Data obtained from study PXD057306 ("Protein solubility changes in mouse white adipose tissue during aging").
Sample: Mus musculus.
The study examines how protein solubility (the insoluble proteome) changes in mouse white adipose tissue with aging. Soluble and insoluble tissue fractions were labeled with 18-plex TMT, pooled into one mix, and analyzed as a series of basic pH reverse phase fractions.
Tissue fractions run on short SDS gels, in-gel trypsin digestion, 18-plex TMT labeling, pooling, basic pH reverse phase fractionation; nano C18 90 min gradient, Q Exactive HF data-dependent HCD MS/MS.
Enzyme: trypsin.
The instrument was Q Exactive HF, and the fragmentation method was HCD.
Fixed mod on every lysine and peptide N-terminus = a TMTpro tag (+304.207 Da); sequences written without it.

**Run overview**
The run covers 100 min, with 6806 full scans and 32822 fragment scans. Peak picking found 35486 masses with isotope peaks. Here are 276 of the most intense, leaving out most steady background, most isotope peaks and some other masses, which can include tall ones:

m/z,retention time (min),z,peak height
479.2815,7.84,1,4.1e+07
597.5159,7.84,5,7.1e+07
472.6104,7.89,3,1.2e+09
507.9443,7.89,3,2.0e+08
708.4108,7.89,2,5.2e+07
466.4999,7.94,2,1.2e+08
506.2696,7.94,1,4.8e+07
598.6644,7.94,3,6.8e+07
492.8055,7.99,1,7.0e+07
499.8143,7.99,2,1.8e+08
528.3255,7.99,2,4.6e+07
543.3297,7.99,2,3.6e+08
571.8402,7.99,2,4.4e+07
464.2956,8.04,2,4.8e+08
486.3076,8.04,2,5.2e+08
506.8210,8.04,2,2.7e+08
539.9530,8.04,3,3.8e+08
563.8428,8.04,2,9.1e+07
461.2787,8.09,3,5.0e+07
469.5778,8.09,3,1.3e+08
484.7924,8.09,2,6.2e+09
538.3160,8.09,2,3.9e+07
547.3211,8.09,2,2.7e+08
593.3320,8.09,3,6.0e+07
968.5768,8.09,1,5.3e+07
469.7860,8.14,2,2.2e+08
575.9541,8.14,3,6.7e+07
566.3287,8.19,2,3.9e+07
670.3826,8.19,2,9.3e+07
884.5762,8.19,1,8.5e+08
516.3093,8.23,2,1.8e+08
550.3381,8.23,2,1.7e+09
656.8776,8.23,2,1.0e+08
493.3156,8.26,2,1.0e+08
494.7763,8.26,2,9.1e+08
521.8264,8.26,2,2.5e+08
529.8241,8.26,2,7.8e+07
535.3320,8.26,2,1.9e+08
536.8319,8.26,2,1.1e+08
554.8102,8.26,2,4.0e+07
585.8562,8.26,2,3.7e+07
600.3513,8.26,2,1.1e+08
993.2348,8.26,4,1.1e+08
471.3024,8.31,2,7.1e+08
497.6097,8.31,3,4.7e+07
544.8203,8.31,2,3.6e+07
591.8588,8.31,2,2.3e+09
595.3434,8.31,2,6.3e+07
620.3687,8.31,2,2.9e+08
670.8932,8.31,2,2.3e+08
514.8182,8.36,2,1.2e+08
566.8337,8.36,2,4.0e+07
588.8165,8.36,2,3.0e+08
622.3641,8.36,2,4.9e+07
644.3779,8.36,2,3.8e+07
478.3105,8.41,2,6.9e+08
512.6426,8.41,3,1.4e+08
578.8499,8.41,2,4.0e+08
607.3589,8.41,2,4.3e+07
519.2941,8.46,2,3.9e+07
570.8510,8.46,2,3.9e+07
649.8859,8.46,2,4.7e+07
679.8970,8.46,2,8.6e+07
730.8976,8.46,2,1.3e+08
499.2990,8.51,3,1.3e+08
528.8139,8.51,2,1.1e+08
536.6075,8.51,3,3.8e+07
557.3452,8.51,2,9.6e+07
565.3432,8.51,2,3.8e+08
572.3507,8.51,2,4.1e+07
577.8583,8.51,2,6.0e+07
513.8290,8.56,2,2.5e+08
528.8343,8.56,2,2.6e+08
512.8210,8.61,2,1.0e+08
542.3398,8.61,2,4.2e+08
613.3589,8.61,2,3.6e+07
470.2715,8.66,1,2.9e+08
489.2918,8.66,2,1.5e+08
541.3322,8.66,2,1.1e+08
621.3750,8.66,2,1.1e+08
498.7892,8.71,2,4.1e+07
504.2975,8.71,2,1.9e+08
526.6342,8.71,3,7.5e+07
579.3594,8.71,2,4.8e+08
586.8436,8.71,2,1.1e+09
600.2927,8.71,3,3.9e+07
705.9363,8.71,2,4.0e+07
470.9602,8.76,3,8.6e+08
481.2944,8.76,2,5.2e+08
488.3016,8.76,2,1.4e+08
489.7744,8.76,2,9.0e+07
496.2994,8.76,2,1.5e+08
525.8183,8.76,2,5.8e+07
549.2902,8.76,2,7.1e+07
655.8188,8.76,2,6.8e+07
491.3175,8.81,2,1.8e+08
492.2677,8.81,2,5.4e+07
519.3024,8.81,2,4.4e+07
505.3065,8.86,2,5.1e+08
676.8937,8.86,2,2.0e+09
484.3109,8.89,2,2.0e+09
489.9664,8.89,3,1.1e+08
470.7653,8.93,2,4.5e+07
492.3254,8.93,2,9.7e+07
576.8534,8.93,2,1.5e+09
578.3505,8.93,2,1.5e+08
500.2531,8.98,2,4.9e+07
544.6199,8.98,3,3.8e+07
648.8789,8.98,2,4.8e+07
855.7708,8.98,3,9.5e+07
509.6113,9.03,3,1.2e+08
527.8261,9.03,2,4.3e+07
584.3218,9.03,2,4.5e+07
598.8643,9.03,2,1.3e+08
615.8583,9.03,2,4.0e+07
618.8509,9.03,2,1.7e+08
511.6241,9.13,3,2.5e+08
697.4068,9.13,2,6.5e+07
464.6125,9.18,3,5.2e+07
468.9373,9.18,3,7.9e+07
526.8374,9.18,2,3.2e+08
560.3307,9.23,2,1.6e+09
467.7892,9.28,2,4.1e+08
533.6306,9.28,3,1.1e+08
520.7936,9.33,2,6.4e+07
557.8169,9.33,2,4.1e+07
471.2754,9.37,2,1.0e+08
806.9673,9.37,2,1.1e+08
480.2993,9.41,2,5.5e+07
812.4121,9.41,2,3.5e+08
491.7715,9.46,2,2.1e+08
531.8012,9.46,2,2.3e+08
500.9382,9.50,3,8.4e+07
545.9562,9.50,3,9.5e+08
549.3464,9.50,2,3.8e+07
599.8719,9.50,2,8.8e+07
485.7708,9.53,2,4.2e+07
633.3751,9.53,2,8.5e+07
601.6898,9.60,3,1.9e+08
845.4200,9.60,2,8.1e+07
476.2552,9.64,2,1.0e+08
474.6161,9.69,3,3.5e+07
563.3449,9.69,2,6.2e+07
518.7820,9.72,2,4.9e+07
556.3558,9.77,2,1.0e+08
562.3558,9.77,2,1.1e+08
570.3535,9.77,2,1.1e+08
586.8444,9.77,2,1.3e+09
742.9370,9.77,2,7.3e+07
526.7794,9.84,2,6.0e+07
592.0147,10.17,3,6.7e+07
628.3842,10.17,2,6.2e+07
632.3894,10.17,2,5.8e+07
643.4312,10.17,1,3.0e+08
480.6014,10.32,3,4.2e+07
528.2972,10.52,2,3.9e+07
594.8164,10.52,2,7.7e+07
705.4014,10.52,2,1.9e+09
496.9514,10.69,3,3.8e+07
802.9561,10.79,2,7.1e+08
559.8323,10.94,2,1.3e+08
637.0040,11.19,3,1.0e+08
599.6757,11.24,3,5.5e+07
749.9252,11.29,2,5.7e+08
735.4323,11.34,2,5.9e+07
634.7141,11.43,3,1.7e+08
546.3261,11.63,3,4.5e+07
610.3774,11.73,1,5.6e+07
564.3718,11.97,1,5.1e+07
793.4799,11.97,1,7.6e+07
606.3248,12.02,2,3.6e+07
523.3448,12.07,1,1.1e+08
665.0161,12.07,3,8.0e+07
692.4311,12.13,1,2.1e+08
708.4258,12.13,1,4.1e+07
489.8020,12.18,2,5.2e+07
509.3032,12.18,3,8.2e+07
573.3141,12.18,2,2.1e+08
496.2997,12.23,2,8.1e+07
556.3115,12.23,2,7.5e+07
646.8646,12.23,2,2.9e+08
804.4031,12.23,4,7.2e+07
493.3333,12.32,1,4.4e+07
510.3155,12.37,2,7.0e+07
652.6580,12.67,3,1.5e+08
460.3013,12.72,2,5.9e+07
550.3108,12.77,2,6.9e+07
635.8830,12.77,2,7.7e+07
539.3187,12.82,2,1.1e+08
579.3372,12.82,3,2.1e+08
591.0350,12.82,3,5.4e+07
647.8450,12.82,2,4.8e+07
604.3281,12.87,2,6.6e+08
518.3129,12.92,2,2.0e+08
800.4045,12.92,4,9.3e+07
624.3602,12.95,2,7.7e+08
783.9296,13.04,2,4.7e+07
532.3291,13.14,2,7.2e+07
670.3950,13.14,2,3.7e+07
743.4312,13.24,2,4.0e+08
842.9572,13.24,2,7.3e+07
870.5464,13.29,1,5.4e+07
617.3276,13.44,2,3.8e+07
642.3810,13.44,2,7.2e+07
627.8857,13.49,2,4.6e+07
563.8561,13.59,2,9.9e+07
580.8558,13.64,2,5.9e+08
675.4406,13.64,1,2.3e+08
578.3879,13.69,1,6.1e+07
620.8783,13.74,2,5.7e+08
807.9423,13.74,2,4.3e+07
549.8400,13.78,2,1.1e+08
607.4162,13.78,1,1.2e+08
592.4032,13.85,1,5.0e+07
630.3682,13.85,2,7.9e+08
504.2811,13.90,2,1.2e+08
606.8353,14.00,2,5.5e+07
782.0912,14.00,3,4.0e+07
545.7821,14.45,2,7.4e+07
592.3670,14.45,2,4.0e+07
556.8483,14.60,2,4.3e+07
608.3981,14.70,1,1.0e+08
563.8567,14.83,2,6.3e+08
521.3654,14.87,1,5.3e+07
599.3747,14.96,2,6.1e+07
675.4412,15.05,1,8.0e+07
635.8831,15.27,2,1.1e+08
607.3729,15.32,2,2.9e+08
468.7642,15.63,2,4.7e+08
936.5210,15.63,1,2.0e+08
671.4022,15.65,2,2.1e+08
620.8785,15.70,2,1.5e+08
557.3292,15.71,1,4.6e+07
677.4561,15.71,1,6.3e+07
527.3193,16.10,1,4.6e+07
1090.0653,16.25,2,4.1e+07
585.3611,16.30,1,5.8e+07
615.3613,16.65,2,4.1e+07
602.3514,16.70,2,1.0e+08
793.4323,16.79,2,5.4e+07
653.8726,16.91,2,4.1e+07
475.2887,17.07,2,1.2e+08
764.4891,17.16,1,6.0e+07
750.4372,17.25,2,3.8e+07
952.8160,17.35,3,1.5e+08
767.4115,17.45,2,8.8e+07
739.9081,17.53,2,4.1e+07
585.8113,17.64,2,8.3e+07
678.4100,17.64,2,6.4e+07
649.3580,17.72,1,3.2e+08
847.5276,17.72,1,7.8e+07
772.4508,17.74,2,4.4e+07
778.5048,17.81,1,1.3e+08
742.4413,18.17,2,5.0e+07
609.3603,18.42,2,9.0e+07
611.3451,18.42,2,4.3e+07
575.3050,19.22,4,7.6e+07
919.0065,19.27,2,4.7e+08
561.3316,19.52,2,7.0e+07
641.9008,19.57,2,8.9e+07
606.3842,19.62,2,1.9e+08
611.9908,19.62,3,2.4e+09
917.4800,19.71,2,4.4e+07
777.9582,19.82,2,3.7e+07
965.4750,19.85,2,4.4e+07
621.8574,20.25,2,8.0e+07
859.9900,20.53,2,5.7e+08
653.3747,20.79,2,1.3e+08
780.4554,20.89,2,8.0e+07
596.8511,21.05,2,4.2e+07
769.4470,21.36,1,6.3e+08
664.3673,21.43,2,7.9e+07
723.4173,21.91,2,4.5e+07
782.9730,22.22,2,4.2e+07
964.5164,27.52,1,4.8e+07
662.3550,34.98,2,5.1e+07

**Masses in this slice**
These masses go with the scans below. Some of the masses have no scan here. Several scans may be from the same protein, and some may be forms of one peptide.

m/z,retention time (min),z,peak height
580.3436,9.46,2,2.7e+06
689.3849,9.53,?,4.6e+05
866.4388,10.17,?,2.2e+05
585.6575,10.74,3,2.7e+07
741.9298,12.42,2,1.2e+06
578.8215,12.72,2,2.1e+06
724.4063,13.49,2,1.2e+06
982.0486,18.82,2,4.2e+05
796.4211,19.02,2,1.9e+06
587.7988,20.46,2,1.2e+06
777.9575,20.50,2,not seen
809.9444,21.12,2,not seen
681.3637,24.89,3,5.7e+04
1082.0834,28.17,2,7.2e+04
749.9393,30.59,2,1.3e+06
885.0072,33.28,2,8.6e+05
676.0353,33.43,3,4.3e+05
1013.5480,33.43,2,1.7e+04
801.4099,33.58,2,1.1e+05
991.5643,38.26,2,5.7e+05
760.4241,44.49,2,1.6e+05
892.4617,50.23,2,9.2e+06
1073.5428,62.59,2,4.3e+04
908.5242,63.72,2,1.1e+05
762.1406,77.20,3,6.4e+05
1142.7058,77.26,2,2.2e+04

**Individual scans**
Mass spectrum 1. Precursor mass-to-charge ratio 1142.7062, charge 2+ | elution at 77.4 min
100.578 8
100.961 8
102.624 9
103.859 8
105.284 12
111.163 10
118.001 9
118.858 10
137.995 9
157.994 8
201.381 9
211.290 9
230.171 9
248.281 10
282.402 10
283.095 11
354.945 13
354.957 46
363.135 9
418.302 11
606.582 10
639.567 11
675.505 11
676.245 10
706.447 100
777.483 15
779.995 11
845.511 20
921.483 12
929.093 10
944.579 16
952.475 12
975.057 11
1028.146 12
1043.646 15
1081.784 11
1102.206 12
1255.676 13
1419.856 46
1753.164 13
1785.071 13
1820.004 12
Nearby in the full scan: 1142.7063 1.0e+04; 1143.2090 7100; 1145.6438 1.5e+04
Suggested sequence: LQAVEVVITHLAPGTK
Est. probability: 90%
Competing matches: none
Protein: Calcium-regulated heat stable protein 1 (Carhsp1, Q9CR86)
Peaks accounted for:
b1: 418.302
y4: 706.447
y5: 777.483
b5: 845.511
b6: 944.579
b7: 1043.646

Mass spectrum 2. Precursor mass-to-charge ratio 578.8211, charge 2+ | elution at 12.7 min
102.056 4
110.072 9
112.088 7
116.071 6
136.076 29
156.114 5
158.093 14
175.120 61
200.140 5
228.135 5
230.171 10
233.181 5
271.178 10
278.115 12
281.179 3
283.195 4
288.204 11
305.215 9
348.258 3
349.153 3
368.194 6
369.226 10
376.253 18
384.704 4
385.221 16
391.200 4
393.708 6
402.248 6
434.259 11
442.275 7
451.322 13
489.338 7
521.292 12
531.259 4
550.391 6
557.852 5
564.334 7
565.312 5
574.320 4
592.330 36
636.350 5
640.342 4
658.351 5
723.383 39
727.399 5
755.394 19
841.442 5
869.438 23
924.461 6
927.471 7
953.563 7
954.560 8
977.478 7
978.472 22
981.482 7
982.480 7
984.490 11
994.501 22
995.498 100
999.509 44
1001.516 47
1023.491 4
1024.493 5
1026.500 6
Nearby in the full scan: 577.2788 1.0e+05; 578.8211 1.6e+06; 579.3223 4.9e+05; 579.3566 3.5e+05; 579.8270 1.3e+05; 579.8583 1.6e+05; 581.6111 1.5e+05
Suggested sequence: ESAYNLR
Est. probability: 99%
Competing matches: none
Protein: Torsin-1A-interacting protein 1 (Tor1aip1, Q921T2)
Peaks accounted for:
imm(E): 102.056
imm(R-17): 112.088
imm(Y): 136.076
y1-17: 158.093
y1: 175.120
y2-17: 271.178
y2: 288.204
cleaved tag: 305.215
int AYN: 349.153
y3-17: 385.221
int YNL: 391.200
y3: 402.248
b1: 434.259
b2: 521.292
a3: 564.334
y4: 565.312
b3-18: 574.320
b3: 592.330
y5: 636.350
y6: 723.383
a4: 727.399
b4: 755.394
a5: 841.442
b5: 869.438

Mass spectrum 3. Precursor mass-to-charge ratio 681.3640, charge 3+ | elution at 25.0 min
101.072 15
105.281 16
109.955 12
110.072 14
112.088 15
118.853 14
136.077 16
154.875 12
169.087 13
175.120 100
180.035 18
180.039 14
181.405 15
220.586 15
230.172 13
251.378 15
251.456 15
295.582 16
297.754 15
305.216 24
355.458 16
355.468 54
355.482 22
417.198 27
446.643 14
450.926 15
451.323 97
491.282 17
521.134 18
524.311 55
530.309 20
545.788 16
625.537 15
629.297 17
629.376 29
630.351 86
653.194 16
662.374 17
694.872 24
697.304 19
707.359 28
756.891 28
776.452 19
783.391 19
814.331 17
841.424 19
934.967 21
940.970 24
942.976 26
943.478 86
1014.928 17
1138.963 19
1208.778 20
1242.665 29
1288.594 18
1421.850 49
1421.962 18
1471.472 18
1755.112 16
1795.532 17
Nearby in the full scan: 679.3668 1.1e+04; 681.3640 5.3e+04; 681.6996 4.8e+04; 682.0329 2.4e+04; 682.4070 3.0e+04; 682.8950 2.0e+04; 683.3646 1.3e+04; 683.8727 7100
Suggested sequence: GYEEPDRYVVVGAQR
Est. probability: 90%
Competing matches: none
Protein: Transferrin receptor protein 1 (Tfrc, Q62351)
Peaks accounted for:
imm(Q): 101.072
imm(R-17): 112.088
imm(Y): 136.077
y1: 175.120
cleaved tag: 305.216
y9^2+: 524.311
y5: 530.309
y6: 629.376
y11^2+: 630.351
y12^2+: 694.872
b9^2+: 707.359
b10^2+: 756.891
b4: 783.391
y11-17: 1242.665

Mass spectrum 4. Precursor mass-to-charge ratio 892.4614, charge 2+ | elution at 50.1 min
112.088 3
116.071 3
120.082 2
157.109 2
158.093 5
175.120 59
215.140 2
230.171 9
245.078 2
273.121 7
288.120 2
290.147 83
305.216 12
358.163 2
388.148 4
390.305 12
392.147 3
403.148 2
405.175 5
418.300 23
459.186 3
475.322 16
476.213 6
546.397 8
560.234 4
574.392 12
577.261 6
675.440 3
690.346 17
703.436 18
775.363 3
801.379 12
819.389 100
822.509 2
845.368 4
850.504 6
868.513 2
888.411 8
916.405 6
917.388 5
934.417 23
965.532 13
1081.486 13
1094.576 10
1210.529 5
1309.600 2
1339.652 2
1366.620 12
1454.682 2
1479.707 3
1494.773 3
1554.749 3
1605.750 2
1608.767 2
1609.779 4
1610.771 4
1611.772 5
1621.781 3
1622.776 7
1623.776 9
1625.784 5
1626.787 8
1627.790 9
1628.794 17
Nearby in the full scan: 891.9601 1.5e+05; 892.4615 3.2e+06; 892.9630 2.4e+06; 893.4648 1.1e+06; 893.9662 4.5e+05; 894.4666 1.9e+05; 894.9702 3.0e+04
Suggested sequence: LGVEFDEITADDR
Est. probability: 99%
Competing matches: none
Protein: Fatty acid-binding protein, adipocyte (Fabp4, P04117)
Peaks accounted for:
imm(R-17): 112.088
imm(F): 120.082
y1-18: 157.109
y1-17: 158.093
y1: 175.120
int IT: 215.140
int DE: 245.078
y2-17: 273.121
int TAD: 288.120
y2: 290.147
cleaved tag: 305.216
int DEI: 358.163
y3-17: 388.148
a1: 390.305
int EFD: 392.147
int TADD: 403.148
y3: 405.175
b1: 418.300
y4-17: 459.186
b2: 475.322
y4: 476.213
a3: 546.397
y5-17: 560.234
b3: 574.392
y5: 577.261
a4: 675.440
y6: 690.346
b4: 703.436
y7-18: 801.379
y7: 819.389
a5: 822.509
b5: 850.504
y8-18: 916.405
y8-17: 917.388
y8: 934.417
b6: 965.532
y9: 1081.486
b7: 1094.576
y10: 1210.529
y11: 1309.600
y12: 1366.620
b11: 1494.773

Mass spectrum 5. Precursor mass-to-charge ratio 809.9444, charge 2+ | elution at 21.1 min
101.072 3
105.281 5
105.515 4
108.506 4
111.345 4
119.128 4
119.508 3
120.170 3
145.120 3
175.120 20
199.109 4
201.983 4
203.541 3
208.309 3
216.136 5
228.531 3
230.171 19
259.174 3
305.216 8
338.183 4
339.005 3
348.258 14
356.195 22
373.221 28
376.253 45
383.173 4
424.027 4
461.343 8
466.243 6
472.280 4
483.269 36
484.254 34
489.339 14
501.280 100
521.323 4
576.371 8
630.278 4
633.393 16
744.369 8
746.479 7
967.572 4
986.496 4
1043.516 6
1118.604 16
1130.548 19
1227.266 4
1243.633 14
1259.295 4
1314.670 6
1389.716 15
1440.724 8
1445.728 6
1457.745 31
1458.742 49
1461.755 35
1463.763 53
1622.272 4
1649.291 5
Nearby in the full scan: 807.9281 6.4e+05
Suggested sequence: AISGLEQDQPTR
Est. probability: 99%
Competing matches: none
Protein: Zinc finger protein ZPR1 (Zpr1, Q62384)
Peaks accounted for:
imm(Q): 101.072
y1: 175.120
int PT: 199.109
cleaved tag: 305.216
a1: 348.258
y3-17: 356.195
y3: 373.221
b1: 376.253
a2: 461.343
y4-18: 483.269
y4-17: 484.254
b2: 489.339
y4: 501.280
b3: 576.371
b4: 633.393
y6: 744.369
b5: 746.479
y8: 986.496
y9: 1043.516
b8: 1118.604
y10: 1130.548
y11: 1243.633

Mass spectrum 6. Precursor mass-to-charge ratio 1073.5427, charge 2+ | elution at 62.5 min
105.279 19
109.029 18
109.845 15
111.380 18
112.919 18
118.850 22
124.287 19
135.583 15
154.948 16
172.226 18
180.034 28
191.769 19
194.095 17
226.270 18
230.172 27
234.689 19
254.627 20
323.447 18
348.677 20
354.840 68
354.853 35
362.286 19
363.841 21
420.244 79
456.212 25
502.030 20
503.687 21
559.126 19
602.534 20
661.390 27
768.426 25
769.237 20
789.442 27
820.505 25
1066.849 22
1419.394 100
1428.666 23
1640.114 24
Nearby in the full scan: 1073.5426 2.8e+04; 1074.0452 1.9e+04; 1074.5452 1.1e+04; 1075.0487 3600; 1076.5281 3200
Suggested sequence: DLQGAMDDLDADMK
Est. probability: 90%
Competing matches: none
Protein: Utrophin (Utrn, E9Q6R7)
Peaks accounted for:
b1: 420.244
b3: 661.390
y4: 768.426
b5: 789.442
y10: 1428.666

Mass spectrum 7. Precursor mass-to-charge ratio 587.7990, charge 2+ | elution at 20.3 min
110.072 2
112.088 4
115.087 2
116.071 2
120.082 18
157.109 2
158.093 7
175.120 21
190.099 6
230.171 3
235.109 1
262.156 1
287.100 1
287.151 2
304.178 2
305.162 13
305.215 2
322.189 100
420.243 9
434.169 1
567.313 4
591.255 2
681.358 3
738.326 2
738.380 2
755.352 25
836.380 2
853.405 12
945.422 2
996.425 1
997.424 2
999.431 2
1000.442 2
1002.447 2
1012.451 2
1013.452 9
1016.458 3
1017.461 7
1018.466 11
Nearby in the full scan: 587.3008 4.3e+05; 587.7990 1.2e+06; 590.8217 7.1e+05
Suggested sequence: DFNGDFR
Est. probability: 99%
Competing matches: none
Protein: Protein transport protein Sec23B (Sec23b, Q9D662)
Peaks accounted for:
imm(R-17): 112.088
imm(F): 120.082
y1-18: 157.109
y1-17: 158.093
y1: 175.120
int NGD: 287.100
y2-18: 304.178
y2-17: 305.162
cleaved tag: 305.215
y2: 322.189
b1: 420.243
int FNGD: 434.169
b2: 567.313
y5-17: 591.255
b3: 681.358
y6-17: 738.326
b4: 738.380
y6: 755.352
b5-17: 836.380
b5: 853.405

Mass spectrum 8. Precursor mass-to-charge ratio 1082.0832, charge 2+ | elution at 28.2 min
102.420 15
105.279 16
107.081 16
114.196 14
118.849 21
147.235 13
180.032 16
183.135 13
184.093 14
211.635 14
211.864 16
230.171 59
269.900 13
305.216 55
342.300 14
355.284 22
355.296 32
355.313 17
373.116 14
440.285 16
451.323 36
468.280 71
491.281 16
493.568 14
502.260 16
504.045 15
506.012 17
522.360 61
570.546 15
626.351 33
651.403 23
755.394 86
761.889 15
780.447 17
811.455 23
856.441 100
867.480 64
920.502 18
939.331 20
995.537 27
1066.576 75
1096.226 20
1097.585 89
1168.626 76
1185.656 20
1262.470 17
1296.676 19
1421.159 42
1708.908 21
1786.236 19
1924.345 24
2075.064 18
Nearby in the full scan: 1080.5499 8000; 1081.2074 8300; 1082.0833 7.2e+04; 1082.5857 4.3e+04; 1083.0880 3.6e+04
Suggested sequence: YASETLQAQSEEAK
Est. probability: 99%
Competing matches: none
Protein: Pre-mRNA-splicing factor ISY1 homolog (Isy1, Q69ZQ2)
Peaks accounted for:
cleaved tag: 305.216
a1: 440.285
y1: 451.323
b1: 468.280
y2: 522.360
b3: 626.351
y3: 651.403
b4: 755.394
y4: 780.447
b5: 856.441
y5: 867.480
y6: 995.537
y7: 1066.576
b7: 1097.585
b8: 1168.626
b9: 1296.676

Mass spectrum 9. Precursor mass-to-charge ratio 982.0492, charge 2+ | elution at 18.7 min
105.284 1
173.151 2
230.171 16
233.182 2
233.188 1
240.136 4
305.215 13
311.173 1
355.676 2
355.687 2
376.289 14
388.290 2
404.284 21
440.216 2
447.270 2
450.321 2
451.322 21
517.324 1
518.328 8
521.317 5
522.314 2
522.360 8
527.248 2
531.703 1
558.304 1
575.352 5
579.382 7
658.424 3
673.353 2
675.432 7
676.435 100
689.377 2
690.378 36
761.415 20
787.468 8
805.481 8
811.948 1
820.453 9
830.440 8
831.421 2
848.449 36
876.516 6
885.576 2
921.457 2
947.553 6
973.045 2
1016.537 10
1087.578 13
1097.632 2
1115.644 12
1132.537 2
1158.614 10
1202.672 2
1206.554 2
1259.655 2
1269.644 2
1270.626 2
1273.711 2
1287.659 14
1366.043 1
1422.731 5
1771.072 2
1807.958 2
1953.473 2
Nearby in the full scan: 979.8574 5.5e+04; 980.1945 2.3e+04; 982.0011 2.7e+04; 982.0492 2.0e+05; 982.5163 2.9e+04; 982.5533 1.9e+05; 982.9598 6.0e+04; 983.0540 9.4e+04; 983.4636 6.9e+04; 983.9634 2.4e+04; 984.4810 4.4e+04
Suggested sequence: VNGDASPAAAEPGAK
Est. probability: 99%
Competing matches: none
Protein: Myristoylated alanine-rich C-kinase substrate (Marcks, P26645)
Peaks accounted for:
int PAA: 240.136
cleaved tag: 305.215
int PAAA: 311.173
a1: 376.289
b1: 404.284
int PAAAE: 440.216
y1: 451.322
b2: 518.328
y2: 522.360
b3: 575.352
y3: 579.382
y4-18: 658.424
b4-17: 673.353
y4: 676.435
b4: 690.378
b5: 761.415
y5-18: 787.468
y5: 805.481
a6: 820.453
b6-18: 830.440
b6-17: 831.421
b6: 848.449
y6: 876.516
y7: 947.553
precursor-18^2+: 973.045
b8: 1016.537
b9: 1087.578
y9-18: 1097.632
y9: 1115.644
b10: 1158.614
y10: 1202.672
a11: 1259.655
b11-18: 1269.644
b11-17: 1270.626
y11: 1273.711
b11: 1287.659

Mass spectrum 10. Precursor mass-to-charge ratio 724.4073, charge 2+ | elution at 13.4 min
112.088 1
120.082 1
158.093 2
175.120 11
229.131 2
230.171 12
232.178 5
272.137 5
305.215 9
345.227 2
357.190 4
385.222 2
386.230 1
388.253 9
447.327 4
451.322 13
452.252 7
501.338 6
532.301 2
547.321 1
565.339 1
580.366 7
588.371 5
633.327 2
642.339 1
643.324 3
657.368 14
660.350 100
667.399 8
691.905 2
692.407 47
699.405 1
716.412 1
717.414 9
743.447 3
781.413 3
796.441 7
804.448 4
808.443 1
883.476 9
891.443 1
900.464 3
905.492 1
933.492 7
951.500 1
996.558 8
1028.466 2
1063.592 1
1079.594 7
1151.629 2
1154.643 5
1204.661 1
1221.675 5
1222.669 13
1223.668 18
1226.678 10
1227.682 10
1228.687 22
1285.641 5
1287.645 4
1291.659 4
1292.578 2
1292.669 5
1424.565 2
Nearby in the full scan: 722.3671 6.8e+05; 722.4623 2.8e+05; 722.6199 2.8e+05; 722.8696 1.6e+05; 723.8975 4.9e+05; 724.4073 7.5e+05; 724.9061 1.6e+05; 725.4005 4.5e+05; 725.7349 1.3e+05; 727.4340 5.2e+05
Suggested sequence: M[Oxidation]LSESEK
Est. probability: 90%
Competing matches: none
Protein: Utrophin (Utrn, E9Q6R7)
Peaks accounted for:
cleaved tag: 305.215
y1: 451.322
b1: 452.252
b2-64: 501.338
b2-18: 547.321
b2: 565.339
y2: 580.366
b3-64: 588.371
y3: 667.399
precursor-64^2+: 692.407
b4-64: 717.414
b4: 781.413
y4: 796.441
b5-64: 804.448
y5: 883.476
b6-64: 933.492
y6: 996.558

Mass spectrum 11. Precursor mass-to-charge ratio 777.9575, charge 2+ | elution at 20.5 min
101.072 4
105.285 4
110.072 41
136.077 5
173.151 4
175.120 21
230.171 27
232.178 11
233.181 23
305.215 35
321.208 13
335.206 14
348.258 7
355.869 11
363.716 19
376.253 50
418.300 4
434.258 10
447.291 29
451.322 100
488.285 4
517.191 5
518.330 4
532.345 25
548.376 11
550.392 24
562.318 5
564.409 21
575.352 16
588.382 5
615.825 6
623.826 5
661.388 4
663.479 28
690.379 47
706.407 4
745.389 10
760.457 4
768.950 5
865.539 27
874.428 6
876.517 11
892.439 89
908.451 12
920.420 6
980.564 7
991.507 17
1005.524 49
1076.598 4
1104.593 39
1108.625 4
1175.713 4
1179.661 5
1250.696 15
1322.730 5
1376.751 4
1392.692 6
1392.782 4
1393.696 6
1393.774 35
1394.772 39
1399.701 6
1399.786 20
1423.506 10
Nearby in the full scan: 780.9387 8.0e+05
Suggested sequence: AAQDSDLVK
Est. probability: 99%
Competing matches: none
Protein: Torsin-1A-interacting protein 1 (Tor1aip1, Q921T2)
Peaks accounted for:
imm(Q): 101.072
cleaved tag: 305.215
a1: 348.258
b1: 376.253
b2: 447.291
y1: 451.322
y2: 550.392
b3: 575.352
y3: 663.479
b4: 690.379
precursor-18^2+: 768.950
y5: 865.539
b6-18: 874.428
b6: 892.439
y6: 980.564
b7: 1005.524
a8: 1076.598
b8: 1104.593
y7: 1108.625
y8: 1179.661

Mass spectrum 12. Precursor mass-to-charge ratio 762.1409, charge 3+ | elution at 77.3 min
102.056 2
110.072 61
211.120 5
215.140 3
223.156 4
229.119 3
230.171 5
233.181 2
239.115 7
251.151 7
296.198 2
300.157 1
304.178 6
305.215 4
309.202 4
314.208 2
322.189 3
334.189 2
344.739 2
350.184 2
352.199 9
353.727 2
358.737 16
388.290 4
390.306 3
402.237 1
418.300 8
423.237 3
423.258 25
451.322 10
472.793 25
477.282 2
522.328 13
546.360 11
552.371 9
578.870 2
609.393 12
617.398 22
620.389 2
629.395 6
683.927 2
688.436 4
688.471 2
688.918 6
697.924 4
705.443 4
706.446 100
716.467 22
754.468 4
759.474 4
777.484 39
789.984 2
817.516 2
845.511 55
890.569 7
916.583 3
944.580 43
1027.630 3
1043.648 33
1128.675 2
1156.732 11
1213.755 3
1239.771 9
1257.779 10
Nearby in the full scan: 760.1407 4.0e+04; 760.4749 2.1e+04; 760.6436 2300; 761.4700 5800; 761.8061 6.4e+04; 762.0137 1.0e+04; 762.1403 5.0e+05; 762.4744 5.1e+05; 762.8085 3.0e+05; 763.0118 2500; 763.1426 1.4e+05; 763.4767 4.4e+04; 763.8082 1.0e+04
Same neutral mass as scan 1, at another charge and at about the same time. The peaks in common include that scan's b1, b5, b6, b7, y4 and y5.
Suggested sequence: LQAVEVVITHLAPGTK
Est. probability: 99%
Competing matches: none
Protein: Calcium-regulated heat stable protein 1 (Carhsp1, Q9CR86)
Peaks accounted for:
imm(E): 102.056
imm(H): 110.072
int TH-28: 211.120
int IT: 215.140
int HL-28: 223.156
int VE: 229.119
int TH: 239.115
int HL: 251.151
y3-18^2+: 296.198
int AVE: 300.157
cleaved tag: 305.215
int VIT: 314.208
int HLA: 322.189
int ITH-18: 334.189
int ITH: 352.199
y4^2+: 353.727
a1: 390.306
b1: 418.300
int THLA: 423.237
y1: 451.322
b2: 546.360
y2: 552.371
y3: 609.393
b3: 617.398
y4-18: 688.436
a4: 688.471
b10-18^2+: 688.918
b10^2+: 697.924
y4: 706.446
b4: 716.467
b11^2+: 754.468
y5-18: 759.474
y5: 777.484
b12^2+: 789.984
a5: 817.516
b5: 845.511
y6: 890.569
a6: 916.583
b6: 944.580
y7: 1027.630
b7: 1043.648
y8: 1128.675
b8: 1156.732
b9-18: 1239.771
b9: 1257.779

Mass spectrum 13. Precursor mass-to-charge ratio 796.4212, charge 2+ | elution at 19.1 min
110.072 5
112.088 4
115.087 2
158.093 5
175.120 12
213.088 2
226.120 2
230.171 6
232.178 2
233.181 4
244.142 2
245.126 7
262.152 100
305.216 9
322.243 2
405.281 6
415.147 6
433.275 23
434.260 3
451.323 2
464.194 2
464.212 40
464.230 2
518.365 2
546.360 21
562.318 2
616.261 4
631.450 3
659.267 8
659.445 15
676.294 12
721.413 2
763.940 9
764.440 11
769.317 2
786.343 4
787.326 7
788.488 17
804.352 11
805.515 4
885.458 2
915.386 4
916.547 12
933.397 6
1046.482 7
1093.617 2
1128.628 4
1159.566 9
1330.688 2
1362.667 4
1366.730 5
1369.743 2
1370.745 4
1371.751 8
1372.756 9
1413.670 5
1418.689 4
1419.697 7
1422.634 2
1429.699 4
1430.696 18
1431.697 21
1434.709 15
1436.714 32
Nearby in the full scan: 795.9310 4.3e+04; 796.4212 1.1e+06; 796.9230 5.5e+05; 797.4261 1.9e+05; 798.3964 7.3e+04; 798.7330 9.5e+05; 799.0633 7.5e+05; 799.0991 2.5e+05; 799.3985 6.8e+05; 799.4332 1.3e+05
Suggested sequence: QLLEQPDSDSR
Est. probability: 99%
Competing matches: none
Protein: Utrophin (Utrn, E9Q6R7)
Peaks accounted for:
imm(R-17): 112.088
y1-17: 158.093
y1: 175.120
int PD: 213.088
int QP: 226.120
y2-18: 244.142
y2-17: 245.126
y2: 262.152
cleaved tag: 305.216
a1: 405.281
int PDSD: 415.147
b1: 433.275
y4: 464.212
a2: 518.365
b2: 546.360
a3: 631.450
y6-17: 659.267
b3: 659.445
y6: 676.294
y7-18: 786.343
y7-17: 787.326
b4: 788.488
y7: 804.352
y8-18: 915.386
b5: 916.547
y8: 933.397
y9: 1046.482
b7: 1128.628
y10: 1159.566
b9: 1330.688

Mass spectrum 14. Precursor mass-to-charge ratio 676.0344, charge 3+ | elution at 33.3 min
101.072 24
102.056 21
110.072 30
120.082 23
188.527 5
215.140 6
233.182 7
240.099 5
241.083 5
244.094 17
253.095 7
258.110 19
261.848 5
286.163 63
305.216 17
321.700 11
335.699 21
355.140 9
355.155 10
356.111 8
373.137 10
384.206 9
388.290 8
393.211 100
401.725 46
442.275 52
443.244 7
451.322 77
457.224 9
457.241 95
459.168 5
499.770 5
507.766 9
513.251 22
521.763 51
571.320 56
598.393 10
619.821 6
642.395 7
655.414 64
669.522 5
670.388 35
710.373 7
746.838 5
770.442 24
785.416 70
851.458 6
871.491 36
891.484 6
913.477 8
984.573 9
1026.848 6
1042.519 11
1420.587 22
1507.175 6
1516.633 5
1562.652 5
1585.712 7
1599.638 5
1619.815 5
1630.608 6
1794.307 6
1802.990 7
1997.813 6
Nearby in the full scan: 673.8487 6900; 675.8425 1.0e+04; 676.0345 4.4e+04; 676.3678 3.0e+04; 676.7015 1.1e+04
Suggested sequence: HEVDQELTDGFK
Est. probability: 99%
Competing matches: none
Protein: Torsin-1A-interacting protein 1 (Tor1aip1, Q921T2)
Peaks accounted for:
imm(Q): 101.072
imm(E): 102.056
imm(H): 110.072
imm(F): 120.082
int LT: 215.140
int QE-18: 240.099
int DQ: 244.094
int QE: 258.110
b2^2+: 286.163
cleaved tag: 305.216
b3^2+: 335.699
int DQE: 373.137
b4-18^2+: 384.206
b4^2+: 393.211
b1: 442.275
y1: 451.322
b5^2+: 457.241
b6-17^2+: 513.251
b6^2+: 521.763
b2: 571.320
y2: 598.393
b8-18^2+: 619.821
a3: 642.395
y3: 655.414
b3: 670.388
y4: 770.442
b4: 785.416
y5: 871.491
b5: 913.477
y6: 984.573
b6: 1042.519

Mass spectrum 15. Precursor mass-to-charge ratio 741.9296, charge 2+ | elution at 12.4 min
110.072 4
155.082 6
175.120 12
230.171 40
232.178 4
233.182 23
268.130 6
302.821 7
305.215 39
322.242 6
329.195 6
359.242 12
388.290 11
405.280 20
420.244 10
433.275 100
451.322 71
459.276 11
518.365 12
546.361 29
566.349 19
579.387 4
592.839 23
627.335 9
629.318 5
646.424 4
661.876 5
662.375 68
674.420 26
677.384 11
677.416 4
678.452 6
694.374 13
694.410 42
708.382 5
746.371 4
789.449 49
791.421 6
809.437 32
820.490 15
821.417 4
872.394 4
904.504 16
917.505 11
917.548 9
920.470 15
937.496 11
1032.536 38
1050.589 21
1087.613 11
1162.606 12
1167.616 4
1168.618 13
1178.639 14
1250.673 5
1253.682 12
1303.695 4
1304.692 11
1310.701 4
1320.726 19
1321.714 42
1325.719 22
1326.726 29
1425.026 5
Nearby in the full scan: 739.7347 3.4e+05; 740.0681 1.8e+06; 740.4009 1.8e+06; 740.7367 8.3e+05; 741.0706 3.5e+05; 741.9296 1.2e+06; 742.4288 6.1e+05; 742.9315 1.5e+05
Suggested sequence: QLQDQDK
Est. probability: 99%
Competing matches: none
Protein: Lymphocyte-specific protein 1 (Lsp1, P19973)
Peaks accounted for:
cleaved tag: 305.215
a1: 405.280
b1: 433.275
y1: 451.322
a2: 518.365
b2: 546.361
y2: 566.349
a3: 646.424
b3: 674.420
y3-17: 677.384
y3: 694.410
b4: 789.449
y4-18: 791.421
y4: 809.437
b5: 917.505
y5-17: 920.470
y5: 937.496
b6: 1032.536
y6: 1050.589

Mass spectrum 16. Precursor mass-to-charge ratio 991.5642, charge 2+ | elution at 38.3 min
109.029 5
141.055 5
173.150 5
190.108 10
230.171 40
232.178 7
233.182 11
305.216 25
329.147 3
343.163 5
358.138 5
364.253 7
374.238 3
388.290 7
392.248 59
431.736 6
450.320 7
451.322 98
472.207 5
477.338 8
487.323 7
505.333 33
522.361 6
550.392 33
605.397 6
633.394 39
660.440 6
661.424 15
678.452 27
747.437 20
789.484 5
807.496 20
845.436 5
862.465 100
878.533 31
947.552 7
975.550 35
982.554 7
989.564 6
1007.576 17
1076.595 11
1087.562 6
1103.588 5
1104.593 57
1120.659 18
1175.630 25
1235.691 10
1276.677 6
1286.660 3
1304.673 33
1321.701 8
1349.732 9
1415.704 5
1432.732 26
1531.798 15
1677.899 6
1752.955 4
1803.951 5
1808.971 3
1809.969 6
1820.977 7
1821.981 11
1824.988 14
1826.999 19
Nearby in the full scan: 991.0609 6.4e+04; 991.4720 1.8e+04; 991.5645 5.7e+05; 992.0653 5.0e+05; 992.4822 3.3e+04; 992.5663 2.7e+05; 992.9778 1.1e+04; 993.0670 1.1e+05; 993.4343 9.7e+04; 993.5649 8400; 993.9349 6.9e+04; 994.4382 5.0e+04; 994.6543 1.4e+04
Suggested sequence: SLQNDLEAEQVK
Est. probability: 99%
Competing matches: none
Protein: Utrophin (Utrn, E9Q6R7)
Peaks accounted for:
cleaved tag: 305.216
int AEQ: 329.147
int NDL: 343.163
int QND: 358.138
a1: 364.253
b1: 392.248
y1: 451.322
int NDLE: 472.207
a2: 477.338
b2-18: 487.323
b2: 505.333
y2: 550.392
a3: 605.397
b3: 633.394
y3-18: 660.440
y3-17: 661.424
y3: 678.452
b4: 747.437
y4-18: 789.484
y4: 807.496
b5-17: 845.436
b5: 862.465
y5: 878.533
a6: 947.552
b6: 975.550
precursor-18^2+: 982.554
y6-18: 989.564
y6: 1007.576
a7: 1076.595
b7-17: 1087.562
b7: 1104.593
y7: 1120.659
b8: 1175.630
y8: 1235.691
a9: 1276.677
b9-18: 1286.660
b9: 1304.673
y9: 1349.732
b10-17: 1415.704
b10: 1432.732
b11: 1531.798

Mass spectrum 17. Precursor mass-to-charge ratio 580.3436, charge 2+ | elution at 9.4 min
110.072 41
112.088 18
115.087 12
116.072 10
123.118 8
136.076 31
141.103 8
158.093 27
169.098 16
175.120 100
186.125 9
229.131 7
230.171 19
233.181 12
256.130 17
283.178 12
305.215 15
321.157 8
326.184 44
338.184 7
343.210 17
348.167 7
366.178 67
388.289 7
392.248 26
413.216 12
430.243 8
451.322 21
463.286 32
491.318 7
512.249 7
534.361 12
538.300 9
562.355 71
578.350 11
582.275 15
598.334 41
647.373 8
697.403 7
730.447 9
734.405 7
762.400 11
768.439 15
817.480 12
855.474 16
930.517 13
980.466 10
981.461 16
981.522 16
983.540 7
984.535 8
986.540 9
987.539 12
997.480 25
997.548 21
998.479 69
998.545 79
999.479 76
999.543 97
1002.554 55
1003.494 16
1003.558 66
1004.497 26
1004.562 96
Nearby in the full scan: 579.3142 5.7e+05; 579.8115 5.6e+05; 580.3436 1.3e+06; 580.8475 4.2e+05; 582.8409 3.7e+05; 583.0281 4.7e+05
Suggested sequence: SAVPASPAR
Est. probability: 99%
Competing matches: none
Protein: Distal membrane-arm assembly complex protein 1 (Dmac1, Q9CQ00)
Peaks accounted for:
imm(R-17): 112.088
y1-17: 158.093
y1: 175.120
y2-17: 229.131
int PAS: 256.130
cleaved tag: 305.215
y3-17: 326.184
y3: 343.210
b1: 392.248
y4-17: 413.216
y4: 430.243
b2: 463.286
a3: 534.361
b3: 562.355
y6: 598.334
y7: 697.403
b5: 730.447
y8: 768.439
b6: 817.480

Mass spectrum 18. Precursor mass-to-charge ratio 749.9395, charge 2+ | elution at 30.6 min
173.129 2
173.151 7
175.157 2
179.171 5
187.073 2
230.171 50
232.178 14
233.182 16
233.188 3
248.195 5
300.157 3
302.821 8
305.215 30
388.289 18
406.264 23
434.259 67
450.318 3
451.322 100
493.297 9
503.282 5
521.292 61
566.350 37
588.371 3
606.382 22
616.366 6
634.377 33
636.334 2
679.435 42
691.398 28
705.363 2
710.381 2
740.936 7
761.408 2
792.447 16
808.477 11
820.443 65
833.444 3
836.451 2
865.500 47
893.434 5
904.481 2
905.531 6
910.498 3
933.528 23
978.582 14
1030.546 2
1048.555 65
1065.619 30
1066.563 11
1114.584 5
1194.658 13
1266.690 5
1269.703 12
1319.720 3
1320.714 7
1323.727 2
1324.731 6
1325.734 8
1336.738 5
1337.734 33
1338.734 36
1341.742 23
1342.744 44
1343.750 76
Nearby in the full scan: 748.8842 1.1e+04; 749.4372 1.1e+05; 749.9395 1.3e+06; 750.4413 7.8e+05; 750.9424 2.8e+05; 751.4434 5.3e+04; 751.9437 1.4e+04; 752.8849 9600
Suggested sequence: ESLGELDK
Est. probability: 99%
Competing matches: none
Protein: Utrophin (Utrn, E9Q6R7)
Peaks accounted for:
int GE: 187.073
int LGE: 300.157
cleaved tag: 305.215
a1: 406.264
b1: 434.259
y1: 451.322
a2: 493.297
b2-18: 503.282
b2: 521.292
y2: 566.350
a3: 606.382
b3-18: 616.366
b3: 634.377
y3: 679.435
b4: 691.398
precursor-18^2+: 740.936
a5: 792.447
y4: 808.477
b5: 820.443
y5: 865.500
a6: 905.531
b6: 933.528
y6: 978.582
b7-18: 1030.546
b7: 1048.555
y7: 1065.619

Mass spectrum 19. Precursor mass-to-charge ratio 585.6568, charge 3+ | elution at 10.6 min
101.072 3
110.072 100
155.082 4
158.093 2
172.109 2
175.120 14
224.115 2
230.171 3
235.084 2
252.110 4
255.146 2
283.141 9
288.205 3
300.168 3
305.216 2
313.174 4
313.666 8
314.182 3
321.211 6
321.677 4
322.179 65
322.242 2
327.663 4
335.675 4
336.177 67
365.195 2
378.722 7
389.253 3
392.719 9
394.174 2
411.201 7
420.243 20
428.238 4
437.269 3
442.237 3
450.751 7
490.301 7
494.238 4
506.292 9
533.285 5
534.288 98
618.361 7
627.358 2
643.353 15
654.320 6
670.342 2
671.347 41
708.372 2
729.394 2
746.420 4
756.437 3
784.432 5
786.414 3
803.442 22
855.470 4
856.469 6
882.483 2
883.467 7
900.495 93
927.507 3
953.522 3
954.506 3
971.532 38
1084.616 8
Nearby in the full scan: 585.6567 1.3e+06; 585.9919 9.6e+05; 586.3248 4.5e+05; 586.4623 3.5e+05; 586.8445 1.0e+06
Suggested sequence: DNHLAPGQQTTLR
Est. probability: 99%
Competing matches: none
Protein: Complement C3 (C3, P01027)
Peaks accounted for:
imm(Q): 101.072
imm(H): 110.072
int PG: 155.082
y1-17: 158.093
y1: 175.120
int NH-28: 224.115
int NH: 252.110
int PGQ: 283.141
y2: 288.205
cleaved tag: 305.216
b3-17^2+: 327.663
b3^2+: 336.177
int NHL: 365.195
y3: 389.253
b4^2+: 392.719
int PGQQ: 411.201
b1: 420.243
b5^2+: 428.238
y8-17^2+: 442.237
y8^2+: 450.751
y4: 490.301
a2: 506.292
b2: 534.288
y5: 618.361
a3: 643.353
b3-17: 654.320
b3: 671.347
y6-17: 729.394
y6: 746.420
a4: 756.437
b4: 784.432
y7-17: 786.414
y7: 803.442
b5: 855.470
y8-18: 882.483
y8-17: 883.467
y8: 900.495
y9-18: 953.522
y9-17: 954.506
y9: 971.532
y10: 1084.616

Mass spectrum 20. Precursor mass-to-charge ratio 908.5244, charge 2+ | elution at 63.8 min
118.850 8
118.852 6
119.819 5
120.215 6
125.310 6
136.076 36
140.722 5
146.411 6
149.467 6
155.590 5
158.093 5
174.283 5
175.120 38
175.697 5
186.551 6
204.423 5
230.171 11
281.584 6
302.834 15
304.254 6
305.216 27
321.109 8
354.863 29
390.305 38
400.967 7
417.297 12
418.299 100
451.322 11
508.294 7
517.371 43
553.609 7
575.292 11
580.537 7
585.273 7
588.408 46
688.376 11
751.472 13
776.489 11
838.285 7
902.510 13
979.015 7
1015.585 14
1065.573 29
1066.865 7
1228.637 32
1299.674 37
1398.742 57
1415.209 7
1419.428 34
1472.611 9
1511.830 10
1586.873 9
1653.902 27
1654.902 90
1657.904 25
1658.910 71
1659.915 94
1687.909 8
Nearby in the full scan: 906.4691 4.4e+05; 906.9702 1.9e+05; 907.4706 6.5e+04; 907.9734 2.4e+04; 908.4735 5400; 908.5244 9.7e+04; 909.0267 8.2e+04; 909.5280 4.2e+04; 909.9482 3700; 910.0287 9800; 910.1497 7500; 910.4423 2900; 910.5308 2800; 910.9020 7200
Suggested sequence: LVAYYTLIGASGQR
Est. probability: 99%
Competing matches: none
Protein: Complement C3 (C3, P01027)
Peaks accounted for:
imm(Y): 136.076
y1-17: 158.093
y1: 175.120
cleaved tag: 305.216
a1: 390.305
b1: 418.299
b2: 517.371
y6: 575.292
b3: 588.408
y7: 688.376
b4: 751.472
y9: 902.510
b6: 1015.585
y10: 1065.573
y11: 1228.637
y12: 1299.674
y13: 1398.742

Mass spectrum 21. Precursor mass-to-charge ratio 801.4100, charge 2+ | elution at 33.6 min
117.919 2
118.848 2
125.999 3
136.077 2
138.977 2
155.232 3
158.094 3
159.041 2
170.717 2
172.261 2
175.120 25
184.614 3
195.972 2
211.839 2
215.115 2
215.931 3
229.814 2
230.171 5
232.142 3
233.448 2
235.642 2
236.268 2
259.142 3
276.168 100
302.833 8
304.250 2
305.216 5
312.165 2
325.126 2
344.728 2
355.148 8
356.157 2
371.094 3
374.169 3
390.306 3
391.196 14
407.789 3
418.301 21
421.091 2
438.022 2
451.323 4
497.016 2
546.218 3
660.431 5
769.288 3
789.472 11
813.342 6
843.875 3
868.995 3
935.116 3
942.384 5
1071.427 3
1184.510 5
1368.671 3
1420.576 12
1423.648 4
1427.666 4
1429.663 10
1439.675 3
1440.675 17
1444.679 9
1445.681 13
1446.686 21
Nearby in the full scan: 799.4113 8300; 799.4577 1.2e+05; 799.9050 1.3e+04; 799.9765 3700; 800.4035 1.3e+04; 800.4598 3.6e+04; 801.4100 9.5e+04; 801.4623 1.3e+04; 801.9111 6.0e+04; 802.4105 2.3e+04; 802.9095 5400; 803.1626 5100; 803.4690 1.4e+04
Suggested sequence: LLEEYSGDDTR
Est. probability: 99%
Competing matches: none
Protein: Utrophin (Utrn, E9Q6R7)
Peaks accounted for:
imm(Y): 136.077
y1-17: 158.094
y1: 175.120
y2-17: 259.142
y2: 276.168
cleaved tag: 305.216
y3-17: 374.169
a1: 390.306
y3: 391.196
b1: 418.301
y5-17: 546.218
b3: 660.431
b4: 789.472
y7: 813.342
y8: 942.384
y9: 1071.427
y10: 1184.510

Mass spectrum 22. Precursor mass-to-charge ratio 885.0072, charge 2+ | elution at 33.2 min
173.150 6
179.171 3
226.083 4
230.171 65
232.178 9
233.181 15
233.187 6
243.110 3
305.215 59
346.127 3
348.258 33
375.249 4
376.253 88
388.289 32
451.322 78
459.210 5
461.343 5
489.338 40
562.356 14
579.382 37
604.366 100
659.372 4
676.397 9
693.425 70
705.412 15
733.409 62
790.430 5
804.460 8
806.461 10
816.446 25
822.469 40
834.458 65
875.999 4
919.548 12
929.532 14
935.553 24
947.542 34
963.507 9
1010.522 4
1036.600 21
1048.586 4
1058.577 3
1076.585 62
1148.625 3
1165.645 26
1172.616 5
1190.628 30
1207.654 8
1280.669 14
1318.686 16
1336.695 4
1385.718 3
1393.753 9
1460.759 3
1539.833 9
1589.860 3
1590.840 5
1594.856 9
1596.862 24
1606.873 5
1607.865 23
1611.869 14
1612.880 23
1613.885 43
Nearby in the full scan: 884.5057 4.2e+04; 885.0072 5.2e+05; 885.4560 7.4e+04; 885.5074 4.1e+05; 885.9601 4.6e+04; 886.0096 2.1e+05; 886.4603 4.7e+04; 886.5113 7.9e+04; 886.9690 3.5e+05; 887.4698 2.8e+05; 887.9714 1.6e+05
Suggested sequence: ALDETLENQK
Est. probability: 99%
Competing matches: none
Protein: Utrophin (Utrn, E9Q6R7)
Peaks accounted for:
int NQ: 243.110
cleaved tag: 305.215
int DET: 346.127
a1: 348.258
b1: 376.253
y1: 451.322
int LDET: 459.210
a2: 461.343
b2: 489.338
y2-17: 562.356
y2: 579.382
b3: 604.366
y3-17: 676.397
y3: 693.425
a4: 705.412
b4: 733.409
y4-18: 804.460
a5: 806.461
b5-18: 816.446
y4: 822.469
b5: 834.458
precursor-18^2+: 875.999
a6: 919.548
b6-18: 929.532
y5: 935.553
b6: 947.542
y6: 1036.600
a7: 1048.586
b7-18: 1058.577
b7: 1076.585
y7-17: 1148.625
y7: 1165.645
b8-18: 1172.616
b8: 1190.628
y8: 1280.669
b9: 1318.686
y9: 1393.753

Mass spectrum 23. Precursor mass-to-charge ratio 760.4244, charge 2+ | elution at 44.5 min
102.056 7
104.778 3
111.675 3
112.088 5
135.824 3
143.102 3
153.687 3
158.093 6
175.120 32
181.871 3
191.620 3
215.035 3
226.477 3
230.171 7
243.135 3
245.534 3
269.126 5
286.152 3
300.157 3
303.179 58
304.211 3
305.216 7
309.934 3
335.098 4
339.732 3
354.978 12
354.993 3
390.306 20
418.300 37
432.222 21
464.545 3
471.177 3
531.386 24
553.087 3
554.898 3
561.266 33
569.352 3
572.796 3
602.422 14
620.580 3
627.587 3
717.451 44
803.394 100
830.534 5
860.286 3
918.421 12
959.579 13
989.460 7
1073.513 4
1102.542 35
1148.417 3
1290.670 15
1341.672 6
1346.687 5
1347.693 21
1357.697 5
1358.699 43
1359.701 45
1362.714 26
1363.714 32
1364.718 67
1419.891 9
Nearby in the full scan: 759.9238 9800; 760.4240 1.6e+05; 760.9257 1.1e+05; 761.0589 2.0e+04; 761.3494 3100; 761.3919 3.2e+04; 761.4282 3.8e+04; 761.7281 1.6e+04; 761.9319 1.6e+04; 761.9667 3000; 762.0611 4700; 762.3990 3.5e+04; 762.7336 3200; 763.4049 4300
Suggested sequence: IIADLEEEQR
Est. probability: 99%
Competing matches: none
Protein: Utrophin (Utrn, E9Q6R7)
Peaks accounted for:
imm(E): 102.056
imm(R-17): 112.088
y1-17: 158.093
y1: 175.120
int LE: 243.135
y2-17: 286.152
int IAD: 300.157
y2: 303.179
cleaved tag: 305.216
a1: 390.306
b1: 418.300
y3: 432.222
b2: 531.386
y4: 561.266
b3: 602.422
b4: 717.451
y6: 803.394
b5: 830.534
y7: 918.421
b6: 959.579
y8: 989.460
y9: 1102.542

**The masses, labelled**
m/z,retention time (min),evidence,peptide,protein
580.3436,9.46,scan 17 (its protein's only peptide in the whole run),SAVPASPAR,Dmac1 (rests on one peptide)
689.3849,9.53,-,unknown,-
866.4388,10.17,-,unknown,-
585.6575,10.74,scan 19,DNHLAPGQQTTLR,C3
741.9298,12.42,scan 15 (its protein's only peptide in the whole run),QLQDQDK,Lsp1 (rests on one peptide)
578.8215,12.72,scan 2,ESAYNLR,Tor1aip1
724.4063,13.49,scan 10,M[Oxidation]LSESEK,Utrn
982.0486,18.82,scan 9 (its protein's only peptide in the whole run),VNGDASPAAAEPGAK,Marcks (rests on one peptide)
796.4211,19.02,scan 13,QLLEQPDSDSR,Utrn
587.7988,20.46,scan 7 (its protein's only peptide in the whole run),DFNGDFR,Sec23b (rests on one peptide)
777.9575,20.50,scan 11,AAQDSDLVK,Tor1aip1
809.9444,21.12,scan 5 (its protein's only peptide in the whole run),AISGLEQDQPTR,Zpr1 (rests on one peptide)
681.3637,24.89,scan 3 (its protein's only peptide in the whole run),GYEEPDRYVVVGAQR,Tfrc (rests on one peptide)
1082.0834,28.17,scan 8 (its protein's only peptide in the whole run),YASETLQAQSEEAK,Isy1 (rests on one peptide)
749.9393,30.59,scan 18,ESLGELDK,Utrn
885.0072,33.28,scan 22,ALDETLENQK,Utrn
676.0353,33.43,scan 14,HEVDQELTDGFK,Tor1aip1
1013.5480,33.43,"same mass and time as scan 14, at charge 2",HEVDQELTDGFK,Tor1aip1
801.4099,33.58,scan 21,LLEEYSGDDTR,Utrn
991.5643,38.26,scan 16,SLQNDLEAEQVK,Utrn
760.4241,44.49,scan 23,IIADLEEEQR,Utrn
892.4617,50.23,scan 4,LGVEFDEITADDR,Fabp4
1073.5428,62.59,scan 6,DLQGAMDDLDADMK,Utrn
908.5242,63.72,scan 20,LVAYYTLIGASGQR,C3
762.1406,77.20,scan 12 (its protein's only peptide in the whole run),LQAVEVVITHLAPGTK,Carhsp1 (rests on one peptide)
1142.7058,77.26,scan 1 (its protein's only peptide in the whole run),LQAVEVVITHLAPGTK,Carhsp1 (rests on one peptide)

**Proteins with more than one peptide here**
- Scans 2, 11 and 14: 3 peptides of Torsin-1A-interacting protein 1 (Tor1aip1, Q921T2). These scans cover residues 101-107 and 462-482 of its 595 residues.
- Scans 6, 10, 13, 16, 18, 21, 22 and 23: 8 peptides of Utrophin (Utrn, E9Q6R7). These scans cover residues 465-476, 922-928, 952-961, 1351-1358, 2399-2409, 2693-2706, 3264-3273 and 3349-3359 of its 3430 residues.
- Scans 19 and 20: 2 peptides of Complement C3 (C3, P01027). These scans cover residues 531-544 and 571-583 of its 1663 residues.